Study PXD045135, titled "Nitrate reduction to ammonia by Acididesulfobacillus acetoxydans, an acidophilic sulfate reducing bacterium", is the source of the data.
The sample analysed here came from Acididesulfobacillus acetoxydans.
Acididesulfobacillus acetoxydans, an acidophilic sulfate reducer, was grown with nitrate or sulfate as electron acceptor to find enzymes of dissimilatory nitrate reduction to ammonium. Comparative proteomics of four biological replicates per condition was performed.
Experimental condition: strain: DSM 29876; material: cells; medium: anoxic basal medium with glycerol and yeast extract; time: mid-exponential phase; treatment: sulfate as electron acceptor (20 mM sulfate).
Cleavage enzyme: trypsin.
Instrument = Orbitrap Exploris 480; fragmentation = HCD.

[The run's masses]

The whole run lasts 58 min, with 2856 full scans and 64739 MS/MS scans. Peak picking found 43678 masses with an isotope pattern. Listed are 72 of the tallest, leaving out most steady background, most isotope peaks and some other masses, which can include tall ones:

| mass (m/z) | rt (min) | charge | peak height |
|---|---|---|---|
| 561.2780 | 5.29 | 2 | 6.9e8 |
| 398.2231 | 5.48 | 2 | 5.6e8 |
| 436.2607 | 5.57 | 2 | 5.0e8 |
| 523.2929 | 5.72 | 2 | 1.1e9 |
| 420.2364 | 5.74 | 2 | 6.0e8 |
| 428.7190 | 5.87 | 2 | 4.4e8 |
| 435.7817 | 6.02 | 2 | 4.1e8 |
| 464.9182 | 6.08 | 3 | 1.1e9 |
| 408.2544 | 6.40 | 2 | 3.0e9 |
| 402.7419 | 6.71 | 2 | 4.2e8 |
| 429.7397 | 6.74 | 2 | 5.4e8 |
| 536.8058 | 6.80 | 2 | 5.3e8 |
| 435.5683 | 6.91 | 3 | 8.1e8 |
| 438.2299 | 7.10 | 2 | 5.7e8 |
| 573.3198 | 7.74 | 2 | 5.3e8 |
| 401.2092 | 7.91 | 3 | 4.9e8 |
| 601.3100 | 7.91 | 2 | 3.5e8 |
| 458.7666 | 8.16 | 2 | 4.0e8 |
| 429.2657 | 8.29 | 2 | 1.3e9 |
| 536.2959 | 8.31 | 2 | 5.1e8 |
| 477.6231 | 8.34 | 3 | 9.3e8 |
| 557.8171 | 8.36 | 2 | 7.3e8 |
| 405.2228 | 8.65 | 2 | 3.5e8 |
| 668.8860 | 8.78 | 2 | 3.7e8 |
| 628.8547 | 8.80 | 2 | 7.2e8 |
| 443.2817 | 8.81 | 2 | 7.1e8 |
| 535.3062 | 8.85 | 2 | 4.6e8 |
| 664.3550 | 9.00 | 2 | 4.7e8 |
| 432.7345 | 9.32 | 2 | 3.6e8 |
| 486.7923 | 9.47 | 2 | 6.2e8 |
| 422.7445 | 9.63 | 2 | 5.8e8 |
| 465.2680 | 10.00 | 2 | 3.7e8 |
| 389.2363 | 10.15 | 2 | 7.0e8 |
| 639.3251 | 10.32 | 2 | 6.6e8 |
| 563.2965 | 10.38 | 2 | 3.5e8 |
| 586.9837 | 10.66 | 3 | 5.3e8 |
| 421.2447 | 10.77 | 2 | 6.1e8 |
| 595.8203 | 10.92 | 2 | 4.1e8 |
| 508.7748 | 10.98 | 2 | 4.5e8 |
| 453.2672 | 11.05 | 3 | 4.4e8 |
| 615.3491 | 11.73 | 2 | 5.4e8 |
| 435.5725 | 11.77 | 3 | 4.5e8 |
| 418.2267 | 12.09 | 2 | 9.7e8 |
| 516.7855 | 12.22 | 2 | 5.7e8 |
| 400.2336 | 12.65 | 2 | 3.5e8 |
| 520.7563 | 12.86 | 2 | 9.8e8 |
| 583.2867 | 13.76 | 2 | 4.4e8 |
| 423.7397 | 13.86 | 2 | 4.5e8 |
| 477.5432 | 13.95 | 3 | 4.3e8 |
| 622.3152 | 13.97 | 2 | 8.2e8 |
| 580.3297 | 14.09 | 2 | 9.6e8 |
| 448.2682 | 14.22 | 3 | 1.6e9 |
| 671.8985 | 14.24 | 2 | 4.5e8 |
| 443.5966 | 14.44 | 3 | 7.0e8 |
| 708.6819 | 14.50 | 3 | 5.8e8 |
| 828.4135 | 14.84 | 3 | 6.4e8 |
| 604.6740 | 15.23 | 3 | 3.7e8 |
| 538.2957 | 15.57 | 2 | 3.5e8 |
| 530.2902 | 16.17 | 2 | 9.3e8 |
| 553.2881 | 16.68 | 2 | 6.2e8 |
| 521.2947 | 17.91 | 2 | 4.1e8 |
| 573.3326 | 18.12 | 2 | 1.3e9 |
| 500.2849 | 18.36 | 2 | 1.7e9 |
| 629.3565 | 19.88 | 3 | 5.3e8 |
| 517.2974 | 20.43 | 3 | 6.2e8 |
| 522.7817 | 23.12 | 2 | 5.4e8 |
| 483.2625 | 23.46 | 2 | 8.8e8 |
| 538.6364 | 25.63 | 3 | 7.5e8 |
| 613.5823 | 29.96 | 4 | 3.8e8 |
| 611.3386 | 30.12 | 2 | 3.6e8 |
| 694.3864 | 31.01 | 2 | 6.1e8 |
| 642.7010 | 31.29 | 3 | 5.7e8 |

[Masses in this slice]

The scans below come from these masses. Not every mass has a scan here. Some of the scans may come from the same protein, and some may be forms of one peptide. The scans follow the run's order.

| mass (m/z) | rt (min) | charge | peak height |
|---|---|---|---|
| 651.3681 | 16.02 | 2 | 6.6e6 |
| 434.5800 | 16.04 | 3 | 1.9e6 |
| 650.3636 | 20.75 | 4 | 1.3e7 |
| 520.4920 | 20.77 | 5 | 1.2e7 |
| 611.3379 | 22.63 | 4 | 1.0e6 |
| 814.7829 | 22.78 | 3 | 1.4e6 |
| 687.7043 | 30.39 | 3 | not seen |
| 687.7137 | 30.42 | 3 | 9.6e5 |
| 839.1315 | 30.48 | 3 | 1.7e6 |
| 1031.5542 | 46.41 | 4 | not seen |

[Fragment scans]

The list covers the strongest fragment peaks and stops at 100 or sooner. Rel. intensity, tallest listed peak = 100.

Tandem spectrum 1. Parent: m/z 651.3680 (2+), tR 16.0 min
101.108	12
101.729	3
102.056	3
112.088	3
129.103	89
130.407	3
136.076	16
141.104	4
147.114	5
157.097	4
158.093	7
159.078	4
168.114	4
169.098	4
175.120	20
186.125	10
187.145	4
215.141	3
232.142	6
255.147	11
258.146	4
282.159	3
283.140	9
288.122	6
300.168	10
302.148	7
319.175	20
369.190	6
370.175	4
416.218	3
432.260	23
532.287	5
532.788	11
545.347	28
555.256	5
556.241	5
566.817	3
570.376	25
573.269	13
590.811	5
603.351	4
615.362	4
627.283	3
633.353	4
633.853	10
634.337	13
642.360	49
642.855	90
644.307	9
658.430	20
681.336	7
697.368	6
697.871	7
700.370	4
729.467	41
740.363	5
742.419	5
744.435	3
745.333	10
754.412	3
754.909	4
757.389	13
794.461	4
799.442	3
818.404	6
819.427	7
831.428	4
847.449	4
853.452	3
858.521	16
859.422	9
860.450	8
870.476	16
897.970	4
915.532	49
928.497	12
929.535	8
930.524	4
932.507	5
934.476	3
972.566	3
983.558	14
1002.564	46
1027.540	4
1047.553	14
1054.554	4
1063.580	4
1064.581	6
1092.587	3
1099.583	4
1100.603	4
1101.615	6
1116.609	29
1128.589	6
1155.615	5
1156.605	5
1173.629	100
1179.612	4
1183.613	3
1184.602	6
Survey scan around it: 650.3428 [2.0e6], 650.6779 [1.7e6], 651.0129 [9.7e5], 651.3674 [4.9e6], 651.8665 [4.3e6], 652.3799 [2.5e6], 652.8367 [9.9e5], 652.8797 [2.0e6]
Top candidate: KGNSGEALLLSGR
Assignment confidence: confident
Next best: none in contention
Annotation: 1173.629 is y12; 642.855 is parent-NH3^2+; 642.360 is parent-H2O^2+; 915.532 is y9; 1002.564 is y10; 729.467 is y7; 1116.609 is y11; 545.347 is y5; 432.260 is y4; 175.120 is y1; 658.430 is y6; 319.175 is y3; 870.476 is b9; 983.558 is b10; 573.269 is b6; 757.389 is b8; 101.108 is a1; 186.125 is b2; 300.168 is b3; 644.307 is b7; 283.140 is b3-NH3; 158.093 is y1-NH3; 302.148 is y3-NH3; 232.142 is y2; 369.190 is b4-H2O; 740.363 is b8-NH3; 1156.605 is y12-NH3; 555.256 is b6-H2O; 556.241 is b6-NH3; 1155.615 is y12-H2O; 370.175 is b4-NH3; 169.098 is b2-NH3; 258.146 is int(LSG); 1099.583 is y11-NH3; 168.114 is b2-H2O; 627.283 is b7-NH3; 112.088 is imm R-NH3; 853.452 is b9-NH3; 102.056 is imm E; 282.159 is b3-H2O
Likely also present: VRDLSEVEVTR (2+), giving 603.351 is y5; 700.370 is b6; 799.442 is b7; 819.427 is y7; 932.507 is y8

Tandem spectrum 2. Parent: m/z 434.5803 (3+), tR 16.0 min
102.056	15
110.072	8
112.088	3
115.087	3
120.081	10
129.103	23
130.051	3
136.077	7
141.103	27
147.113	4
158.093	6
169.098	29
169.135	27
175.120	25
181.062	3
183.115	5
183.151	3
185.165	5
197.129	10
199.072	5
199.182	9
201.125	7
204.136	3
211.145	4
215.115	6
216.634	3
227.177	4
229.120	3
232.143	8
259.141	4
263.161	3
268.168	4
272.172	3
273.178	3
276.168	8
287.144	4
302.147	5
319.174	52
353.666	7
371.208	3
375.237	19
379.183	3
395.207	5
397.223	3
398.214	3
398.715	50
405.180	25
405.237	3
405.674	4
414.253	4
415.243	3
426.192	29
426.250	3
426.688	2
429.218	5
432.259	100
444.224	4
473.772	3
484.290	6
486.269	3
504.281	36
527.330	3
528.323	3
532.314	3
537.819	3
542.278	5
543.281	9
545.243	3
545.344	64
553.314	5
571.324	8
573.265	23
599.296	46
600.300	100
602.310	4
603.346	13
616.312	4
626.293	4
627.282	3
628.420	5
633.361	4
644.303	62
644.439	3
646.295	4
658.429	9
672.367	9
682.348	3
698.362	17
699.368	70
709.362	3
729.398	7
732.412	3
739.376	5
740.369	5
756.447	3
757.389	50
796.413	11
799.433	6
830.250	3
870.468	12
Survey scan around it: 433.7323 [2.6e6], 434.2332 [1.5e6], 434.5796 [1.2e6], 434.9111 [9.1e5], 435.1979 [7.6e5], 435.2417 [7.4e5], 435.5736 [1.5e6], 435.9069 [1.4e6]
The same neutral mass as scan 1, at another charge and at about the same time. Recurring here: that scan's b8, b9, y1, y2, y3, y4, y5 and y6.
Top candidate: KGNSGEALLLSGR
Assignment confidence: confident
Next best: none in contention
Annotation: 432.259 is y4; 545.344 is y5; 644.303 is b7; 319.174 is y3; 757.389 is b8; 169.098 is b2-NH3; 175.120 is y1; 573.265 is b6; 102.056 is imm E; 870.468 is b9; 658.429 is y6; 232.143 is y2; 729.398 is a8; 158.093 is y1-NH3; 215.115 is y2-NH3; 302.147 is y3-NH3; 740.369 is b8-NH3; 739.376 is b8-H2O; 616.312 is a7; 414.253 is y4-H2O; 626.293 is b7-H2O; 444.224 is b5; 273.178 is y5^2+; 527.330 is y5-H2O; 627.282 is b7-NH3; 528.323 is y5-NH3; 216.634 is y4^2+; 272.172 is a3; 112.088 is imm R-NH3
Likely also present: VRDLSEVEVTR (3+), giving 276.168 is y2; 371.208 is b3; 375.237 is y3; 484.290 is b4; 504.281 is y4; 571.324 is b5; 603.346 is y5; 799.433 is b7

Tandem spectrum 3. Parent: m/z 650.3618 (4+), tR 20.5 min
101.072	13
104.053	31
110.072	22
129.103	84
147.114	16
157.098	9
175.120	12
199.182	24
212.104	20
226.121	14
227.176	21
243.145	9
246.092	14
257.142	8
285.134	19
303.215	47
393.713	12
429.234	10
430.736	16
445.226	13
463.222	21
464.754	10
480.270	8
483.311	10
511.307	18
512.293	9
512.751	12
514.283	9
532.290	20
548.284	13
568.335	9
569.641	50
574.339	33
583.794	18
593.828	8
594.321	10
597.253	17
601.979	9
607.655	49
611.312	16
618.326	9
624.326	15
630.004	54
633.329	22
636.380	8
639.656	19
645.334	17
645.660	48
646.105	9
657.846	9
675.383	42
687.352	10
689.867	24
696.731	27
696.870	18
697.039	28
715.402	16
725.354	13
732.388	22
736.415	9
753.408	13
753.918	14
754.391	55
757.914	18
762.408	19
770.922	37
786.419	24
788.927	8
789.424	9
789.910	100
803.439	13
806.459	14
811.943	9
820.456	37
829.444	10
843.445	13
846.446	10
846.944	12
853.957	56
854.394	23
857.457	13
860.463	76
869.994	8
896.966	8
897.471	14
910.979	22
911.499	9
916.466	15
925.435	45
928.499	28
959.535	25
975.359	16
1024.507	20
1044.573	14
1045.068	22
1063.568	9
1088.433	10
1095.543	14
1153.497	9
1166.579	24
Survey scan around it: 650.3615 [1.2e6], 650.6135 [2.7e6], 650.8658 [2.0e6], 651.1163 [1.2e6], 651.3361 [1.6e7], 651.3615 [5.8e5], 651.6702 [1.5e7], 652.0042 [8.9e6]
Top candidate: LLFHPQTGKLYGGQVVGQTGVDKR
Assignment confidence: confident
Next best: none in contention
Annotation: 860.463 is y8; 303.215 is y2; 675.383 is y6; 770.922 is b14^2+; 820.456 is b15^2+; 574.339 is y5; 959.535 is y9; 199.182 is a2; 786.419 is y7-NH3; 732.388 is y14^2+; 110.072 is imm H; 1045.068 is y20^2+ M+1; 227.176 is b2; 762.408 is b14-NH3^2+; 511.307 is b4; 430.736 is y8^2+; 1044.573 is y20^2+; 803.439 is y7; 843.445 is y8-NH3; 101.072 is imm Q; 393.713 is y7-NH3^2+; 175.120 is y1; 483.311 is a4; 736.415 is b6; 789.424 is y15^2+ M+1; 811.943 is b15-NH3^2+; 646.105 is parent-NH3^4+; 514.283 is b14^3+; 568.335 is b10^2+; 480.270 is y9^2+; 869.994 is b16^2+; 788.927 is y15^2+; 593.828 is y11^2+
Likely also present: MNKAELVAAVAEKTDM[Oxidation]SK (3+), giving 147.114 is y1; 246.092 is b2; 445.226 is b4; 687.352 is b6; 725.354 is y6; 854.394 is y7; 857.457 is b8; 925.435 is y8; 928.499 is b9; 1024.507 is y9; 1095.543 is y10; 1166.579 is y11

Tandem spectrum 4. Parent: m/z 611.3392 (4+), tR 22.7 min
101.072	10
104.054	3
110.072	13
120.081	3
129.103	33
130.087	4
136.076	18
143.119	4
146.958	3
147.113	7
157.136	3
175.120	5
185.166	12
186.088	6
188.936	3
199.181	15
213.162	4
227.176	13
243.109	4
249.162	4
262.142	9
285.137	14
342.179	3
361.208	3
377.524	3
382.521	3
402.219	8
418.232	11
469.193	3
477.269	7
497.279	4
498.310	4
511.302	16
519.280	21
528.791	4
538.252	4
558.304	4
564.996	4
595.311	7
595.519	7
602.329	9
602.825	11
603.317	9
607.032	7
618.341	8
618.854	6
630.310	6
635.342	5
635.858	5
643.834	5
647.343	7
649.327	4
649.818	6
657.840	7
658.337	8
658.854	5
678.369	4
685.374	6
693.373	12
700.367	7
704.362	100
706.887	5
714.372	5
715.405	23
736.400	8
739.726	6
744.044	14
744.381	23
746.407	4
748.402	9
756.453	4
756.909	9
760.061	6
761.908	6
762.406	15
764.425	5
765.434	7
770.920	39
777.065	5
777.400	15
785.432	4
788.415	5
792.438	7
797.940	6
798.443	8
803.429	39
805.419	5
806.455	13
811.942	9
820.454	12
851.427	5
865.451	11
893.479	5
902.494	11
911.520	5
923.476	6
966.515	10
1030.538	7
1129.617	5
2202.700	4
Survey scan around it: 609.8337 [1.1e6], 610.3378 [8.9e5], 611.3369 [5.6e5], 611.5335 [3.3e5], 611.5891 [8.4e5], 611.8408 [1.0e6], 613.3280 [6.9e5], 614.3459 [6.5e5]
Compared with scan 3, the neutral mass is about 156.09 Da lighter. Recurring here: that scan's b2, b4, b14^2+ and b15^2+. Moved by the same mass, divided by the ion's charge: that scan's y6 to 519.280 (y5 here), y7 to 647.343 (y6 here), y8 to 704.362 (y7 here), y9 to 803.429 (y8 here), y9^2+ to 402.219 (y8^2+ here).
Top candidate: LLFHPQTGKLYGGQVVGQTGVDK
Assignment confidence: confident
Next best: none in contention
Annotation: 704.362 is y7; 803.429 is y8; 770.920 is b14^2+; 129.103 is y1-H2O; 519.280 is y5; 136.076 is imm Y; 511.302 is b4; 199.181 is a2; 762.406 is b14-NH3^2+; 285.137 is int(FH); 110.072 is imm H; 227.176 is b2; 820.454 is b15^2+; 418.232 is y4; 902.494 is y9; 966.515 is y19^2+; 101.072 is imm Q; 262.142 is y2; 811.942 is b15-NH3^2+; 402.219 is y8^2+; 647.343 is y6; 147.113 is y1; 630.310 is y6-NH3; 761.908 is b14-H2O^2+; 186.088 is int(GQ); 706.887 is b13^2+; 130.087 is y1-NH3; 243.109 is int(GGQ); 678.369 is b12^2+; 361.208 is y3; 120.081 is imm F; 342.179 is int(GGQV)

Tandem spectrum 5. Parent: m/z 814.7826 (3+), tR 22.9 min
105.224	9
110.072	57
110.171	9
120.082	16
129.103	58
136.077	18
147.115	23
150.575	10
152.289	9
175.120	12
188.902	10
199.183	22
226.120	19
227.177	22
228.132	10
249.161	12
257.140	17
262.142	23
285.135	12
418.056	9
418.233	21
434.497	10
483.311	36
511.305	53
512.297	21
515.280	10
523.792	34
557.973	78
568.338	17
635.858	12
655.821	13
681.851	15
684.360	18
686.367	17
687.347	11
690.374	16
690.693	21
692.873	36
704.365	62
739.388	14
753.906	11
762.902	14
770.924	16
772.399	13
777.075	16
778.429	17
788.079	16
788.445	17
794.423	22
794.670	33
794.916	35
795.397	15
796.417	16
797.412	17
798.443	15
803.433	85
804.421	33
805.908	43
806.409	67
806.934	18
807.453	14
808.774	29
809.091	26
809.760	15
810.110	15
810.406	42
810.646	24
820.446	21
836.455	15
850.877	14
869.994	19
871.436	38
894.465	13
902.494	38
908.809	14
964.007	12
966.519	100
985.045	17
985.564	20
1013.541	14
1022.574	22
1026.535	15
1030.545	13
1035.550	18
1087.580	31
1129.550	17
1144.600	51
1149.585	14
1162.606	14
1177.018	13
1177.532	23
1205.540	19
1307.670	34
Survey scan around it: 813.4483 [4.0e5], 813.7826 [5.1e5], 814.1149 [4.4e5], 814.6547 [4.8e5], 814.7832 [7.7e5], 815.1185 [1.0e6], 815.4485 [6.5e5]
The same neutral mass as scan 4, in a different charge state and at about the same time. The peaks in common include scan 4's b15^2+, y1, y2, y4, y7, y8, y9 and y19^2+.
Top candidate: LLFHPQTGKLYGGQVVGQTGVDK
Assignment confidence: confident
Next best: none in contention
Annotation: 966.519 is y19^2+; 803.433 is y8; 704.365 is y7; 129.103 is y1-H2O; 110.072 is imm H; 511.305 is b4; 1144.600 is y12; 902.494 is y9; 483.311 is a4; 794.916 is y16-NH3^2+; 1307.670 is y13; 1087.580 is y11; 808.774 is parent-H2O^3+; 809.091 is parent-NH3^3+; 262.142 is y2; 147.115 is y1; 227.177 is b2; 199.183 is a2; 1022.574 is b9; 794.423 is y16-H2O^2+; 418.233 is y4; 820.446 is b15^2+; 226.120 is int(PQ); 869.994 is b16^2+; 136.077 is imm Y; 257.140 is int(FH-CO); 568.338 is b10^2+; 770.924 is b14^2+; 120.082 is imm F; 690.374 is y20^3+; 1026.535 is y20-NH3^2+; 739.388 is y21^3+; 1013.541 is y10-NH3; 1030.545 is y10; 285.135 is int(FH); 687.347 is y7-NH3

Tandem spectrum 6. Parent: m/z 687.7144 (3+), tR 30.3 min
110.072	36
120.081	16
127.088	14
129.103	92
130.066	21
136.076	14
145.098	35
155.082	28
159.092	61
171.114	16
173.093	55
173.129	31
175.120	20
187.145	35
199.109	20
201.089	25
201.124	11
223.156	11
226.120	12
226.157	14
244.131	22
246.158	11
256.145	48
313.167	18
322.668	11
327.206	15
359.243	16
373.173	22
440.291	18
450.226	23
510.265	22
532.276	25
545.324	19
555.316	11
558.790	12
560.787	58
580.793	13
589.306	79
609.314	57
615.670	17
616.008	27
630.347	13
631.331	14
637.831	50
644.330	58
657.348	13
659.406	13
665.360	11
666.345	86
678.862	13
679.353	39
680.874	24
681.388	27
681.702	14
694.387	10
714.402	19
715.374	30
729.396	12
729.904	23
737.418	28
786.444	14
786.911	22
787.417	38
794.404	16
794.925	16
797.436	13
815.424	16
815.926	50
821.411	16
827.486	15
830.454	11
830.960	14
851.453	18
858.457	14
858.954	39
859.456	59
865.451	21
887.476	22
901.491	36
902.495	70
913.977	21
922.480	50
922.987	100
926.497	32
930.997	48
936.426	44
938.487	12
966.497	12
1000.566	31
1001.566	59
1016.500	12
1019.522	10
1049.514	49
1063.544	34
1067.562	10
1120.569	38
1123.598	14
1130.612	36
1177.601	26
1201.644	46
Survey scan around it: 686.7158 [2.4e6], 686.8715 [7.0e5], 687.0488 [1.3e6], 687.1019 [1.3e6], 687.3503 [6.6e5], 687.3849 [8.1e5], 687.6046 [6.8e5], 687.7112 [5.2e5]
Top candidate: SLSGGWLTYAPVARENALR
Assignment confidence: fairly confident
Next best: none in contention
Annotation: 922.987 is y17-NH3^2+ M+1; 159.092 is imm W; 859.456 is y15^2+ M+1; 922.480 is y17-NH3^2+; 930.997 is y17^2+; 858.954 is y15^2+; 173.129 is a2; 737.418 is y13^2+; 680.874 is y12^2+; 887.476 is y16^2+; 175.120 is y1; 794.925 is b15^2+; 359.243 is y3; 830.960 is y14^2+ M+1; 681.702 is parent-H2O^3+; 136.076 is imm Y; 630.347 is y11^2+; 830.454 is y14^2+; 201.124 is b2
Likely also present: TAAEVDQLWLAR (2+), giving 173.093 is b2; 244.131 is b3; 246.158 is y2; 373.173 is b4; 545.324 is y4; 901.491 is y7; 1000.566 is y8

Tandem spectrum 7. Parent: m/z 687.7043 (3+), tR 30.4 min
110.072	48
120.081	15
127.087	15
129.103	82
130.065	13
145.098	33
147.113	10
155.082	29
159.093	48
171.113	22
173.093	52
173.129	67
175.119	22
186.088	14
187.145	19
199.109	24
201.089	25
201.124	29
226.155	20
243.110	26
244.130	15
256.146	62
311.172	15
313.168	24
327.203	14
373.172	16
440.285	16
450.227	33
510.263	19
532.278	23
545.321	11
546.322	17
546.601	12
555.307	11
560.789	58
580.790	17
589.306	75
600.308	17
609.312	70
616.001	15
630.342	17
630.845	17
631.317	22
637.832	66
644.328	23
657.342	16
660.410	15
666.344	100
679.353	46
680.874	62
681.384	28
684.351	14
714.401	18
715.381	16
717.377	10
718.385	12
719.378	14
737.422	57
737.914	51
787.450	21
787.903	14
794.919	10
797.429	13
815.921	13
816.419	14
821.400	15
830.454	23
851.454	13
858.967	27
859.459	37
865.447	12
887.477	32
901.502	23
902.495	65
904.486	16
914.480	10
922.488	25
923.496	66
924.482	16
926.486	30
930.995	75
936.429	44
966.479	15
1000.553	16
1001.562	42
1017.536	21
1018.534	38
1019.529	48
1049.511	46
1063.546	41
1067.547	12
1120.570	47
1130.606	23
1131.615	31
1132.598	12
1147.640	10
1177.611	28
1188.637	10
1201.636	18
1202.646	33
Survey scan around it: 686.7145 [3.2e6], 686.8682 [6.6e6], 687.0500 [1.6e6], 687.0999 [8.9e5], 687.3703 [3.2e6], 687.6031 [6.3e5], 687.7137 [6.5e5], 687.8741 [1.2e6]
The same precursor as scan 6 and at about the same time. The peaks in common include that scan's y1, y11^2+, y12^2+, y13^2+, y14^2+, y15^2+, y16^2+ and y17^2+.
Top candidate: SLSGGWLTYAPVARENALR
Assignment confidence: confident
Next best: none in contention
Annotation: 930.995 is y17^2+; 173.129 is a2; 680.874 is y12^2+; 737.422 is y13^2+; 159.093 is imm W; 887.477 is y16^2+; 201.124 is b2; 858.967 is y15^2+; 922.488 is y17-NH3^2+; 830.454 is y14^2+; 175.119 is y1; 630.845 is y11^2+ M+1; 630.342 is y11^2+; 794.919 is b15^2+

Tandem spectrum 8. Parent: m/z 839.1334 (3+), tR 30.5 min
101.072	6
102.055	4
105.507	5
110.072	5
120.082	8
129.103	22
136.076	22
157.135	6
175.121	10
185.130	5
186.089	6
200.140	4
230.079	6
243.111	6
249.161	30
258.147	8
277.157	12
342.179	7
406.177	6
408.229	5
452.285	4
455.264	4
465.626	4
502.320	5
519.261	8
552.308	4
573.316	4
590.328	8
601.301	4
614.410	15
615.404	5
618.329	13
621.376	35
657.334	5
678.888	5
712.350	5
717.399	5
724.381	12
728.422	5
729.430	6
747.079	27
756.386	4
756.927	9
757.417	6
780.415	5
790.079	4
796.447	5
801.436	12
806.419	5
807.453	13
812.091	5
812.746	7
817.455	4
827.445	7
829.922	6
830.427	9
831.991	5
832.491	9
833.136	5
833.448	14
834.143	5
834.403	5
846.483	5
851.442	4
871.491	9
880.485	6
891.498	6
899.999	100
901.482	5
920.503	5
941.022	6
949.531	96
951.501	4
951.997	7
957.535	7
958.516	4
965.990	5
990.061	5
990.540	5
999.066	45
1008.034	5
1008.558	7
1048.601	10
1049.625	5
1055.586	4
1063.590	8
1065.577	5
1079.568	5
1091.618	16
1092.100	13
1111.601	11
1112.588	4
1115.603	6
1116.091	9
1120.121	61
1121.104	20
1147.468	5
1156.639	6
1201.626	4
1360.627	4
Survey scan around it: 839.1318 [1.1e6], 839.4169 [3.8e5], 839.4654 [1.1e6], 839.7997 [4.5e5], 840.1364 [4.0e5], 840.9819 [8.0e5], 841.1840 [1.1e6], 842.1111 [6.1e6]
Top candidate: LYGGQVVGQTGVDKRIDDLAAAIR
Assignment confidence: confident
Next best: none in contention
Annotation: 899.999 is y17^2+; 949.531 is y18^2+; 1120.121 is y22^2+; 999.066 is y19^2+; 621.376 is y11^2+; 249.161 is a2; 747.079 is y22^3+; 136.076 is imm Y; 1091.618 is y21^2+; 614.410 is y6; 833.448 is parent-NH3^3+; 807.453 is y15^2+; 618.329 is b6; 277.157 is b2; 801.436 is y23^3+; 1111.601 is y22-NH3^2+; 175.121 is y1; 871.491 is y16^2+; 756.927 is y14^2+; 258.147 is int(TGV); 519.261 is b5; 827.445 is y8-NH3; 957.535 is y9; 342.179 is int(GGQV); 951.997 is b18^2+ M+1; 406.177 is int(YGGQ); 157.135 is int(LA-CO); 891.498 is y17-NH3^2+; 101.072 is imm Q; 729.430 is y7; 941.022 is y18-NH3^2+; 243.111 is int(GGQ); 186.089 is int(GQ); 728.422 is y13^2+; 990.540 is y19-NH3^2+; 1008.034 is b19^2+; 678.888 is y12^2+; 717.399 is b7; 833.136 is parent-H2O^3+; 185.130 is int(LA); 990.061 is y19-H2O^2+; 951.501 is b18^2+; 601.301 is b6-NH3

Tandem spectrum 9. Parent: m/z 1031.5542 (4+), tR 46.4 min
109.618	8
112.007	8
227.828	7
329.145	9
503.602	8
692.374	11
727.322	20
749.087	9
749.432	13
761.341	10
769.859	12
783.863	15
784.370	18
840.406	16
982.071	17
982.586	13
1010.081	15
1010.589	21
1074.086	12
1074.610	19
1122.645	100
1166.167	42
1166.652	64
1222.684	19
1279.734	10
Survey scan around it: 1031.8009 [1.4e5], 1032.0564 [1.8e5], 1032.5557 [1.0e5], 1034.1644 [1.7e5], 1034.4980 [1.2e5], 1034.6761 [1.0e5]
Top candidate: GPDGGIYRETYDELILSPGAGPLRPPIPGLSELPSFSVR
Assignment confidence: tentative
Next best: none in contention
Annotation: 1122.645 is y22^2+; 1166.167 is y23^2+; 1010.589 is y19^2+ M+1; 727.322 is b13^2+; 1222.684 is y24^2+; 784.370 is b14^2+ M+1; 840.406 is b15^2+; 1010.081 is y19^2+; 783.863 is b14^2+; 1074.086 is y21^2+; 692.374 is y6

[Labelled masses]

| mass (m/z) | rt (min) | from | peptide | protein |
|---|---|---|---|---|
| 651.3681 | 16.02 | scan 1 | KGNSGEALLLSGR | Coenzyme A disulfide reductase (A0A8S0Y3U5) |
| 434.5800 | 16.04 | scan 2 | KGNSGEALLLSGR | Coenzyme A disulfide reductase (A0A8S0Y3U5) |
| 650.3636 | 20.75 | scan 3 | LLFHPQTGKLYGGQVVGQTGVDKR | Coenzyme A disulfide reductase (A0A8S0Y3U5) |
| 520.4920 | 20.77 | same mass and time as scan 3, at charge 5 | LLFHPQTGKLYGGQVVGQTGVDKR | Coenzyme A disulfide reductase (A0A8S0Y3U5) |
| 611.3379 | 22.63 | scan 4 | LLFHPQTGKLYGGQVVGQTGVDK | Coenzyme A disulfide reductase (A0A8S0Y3U5) |
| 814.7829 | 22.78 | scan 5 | LLFHPQTGKLYGGQVVGQTGVDK | Coenzyme A disulfide reductase (A0A8S0Y3U5) |
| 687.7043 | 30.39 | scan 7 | SLSGGWLTYAPVARENALR | Coenzyme A disulfide reductase (A0A8S0Y3U5) |
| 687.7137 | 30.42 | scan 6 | SLSGGWLTYAPVARENALR | Coenzyme A disulfide reductase (A0A8S0Y3U5) |
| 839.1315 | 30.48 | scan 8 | LYGGQVVGQTGVDKRIDDLAAAIR | Coenzyme A disulfide reductase (A0A8S0Y3U5) |
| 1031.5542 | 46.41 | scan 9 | GPDGGIYRETYDELILSPGAGPLRPPIPGLSELPSFSVR (uncertain) | Coenzyme A disulfide reductase (A0A8S0Y3U5), if the peptide is right |

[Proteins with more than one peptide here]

- Scans 1, 2, 3, 4, 5, 6, 7 and 8: 5 peptides of Coenzyme A disulfide reductase (DEACI_2816, A0A8S0Y3U5). These scans cover residues 222-234, 381-413 and 537-555 of its 561 residues. Scan 9 may belong here too.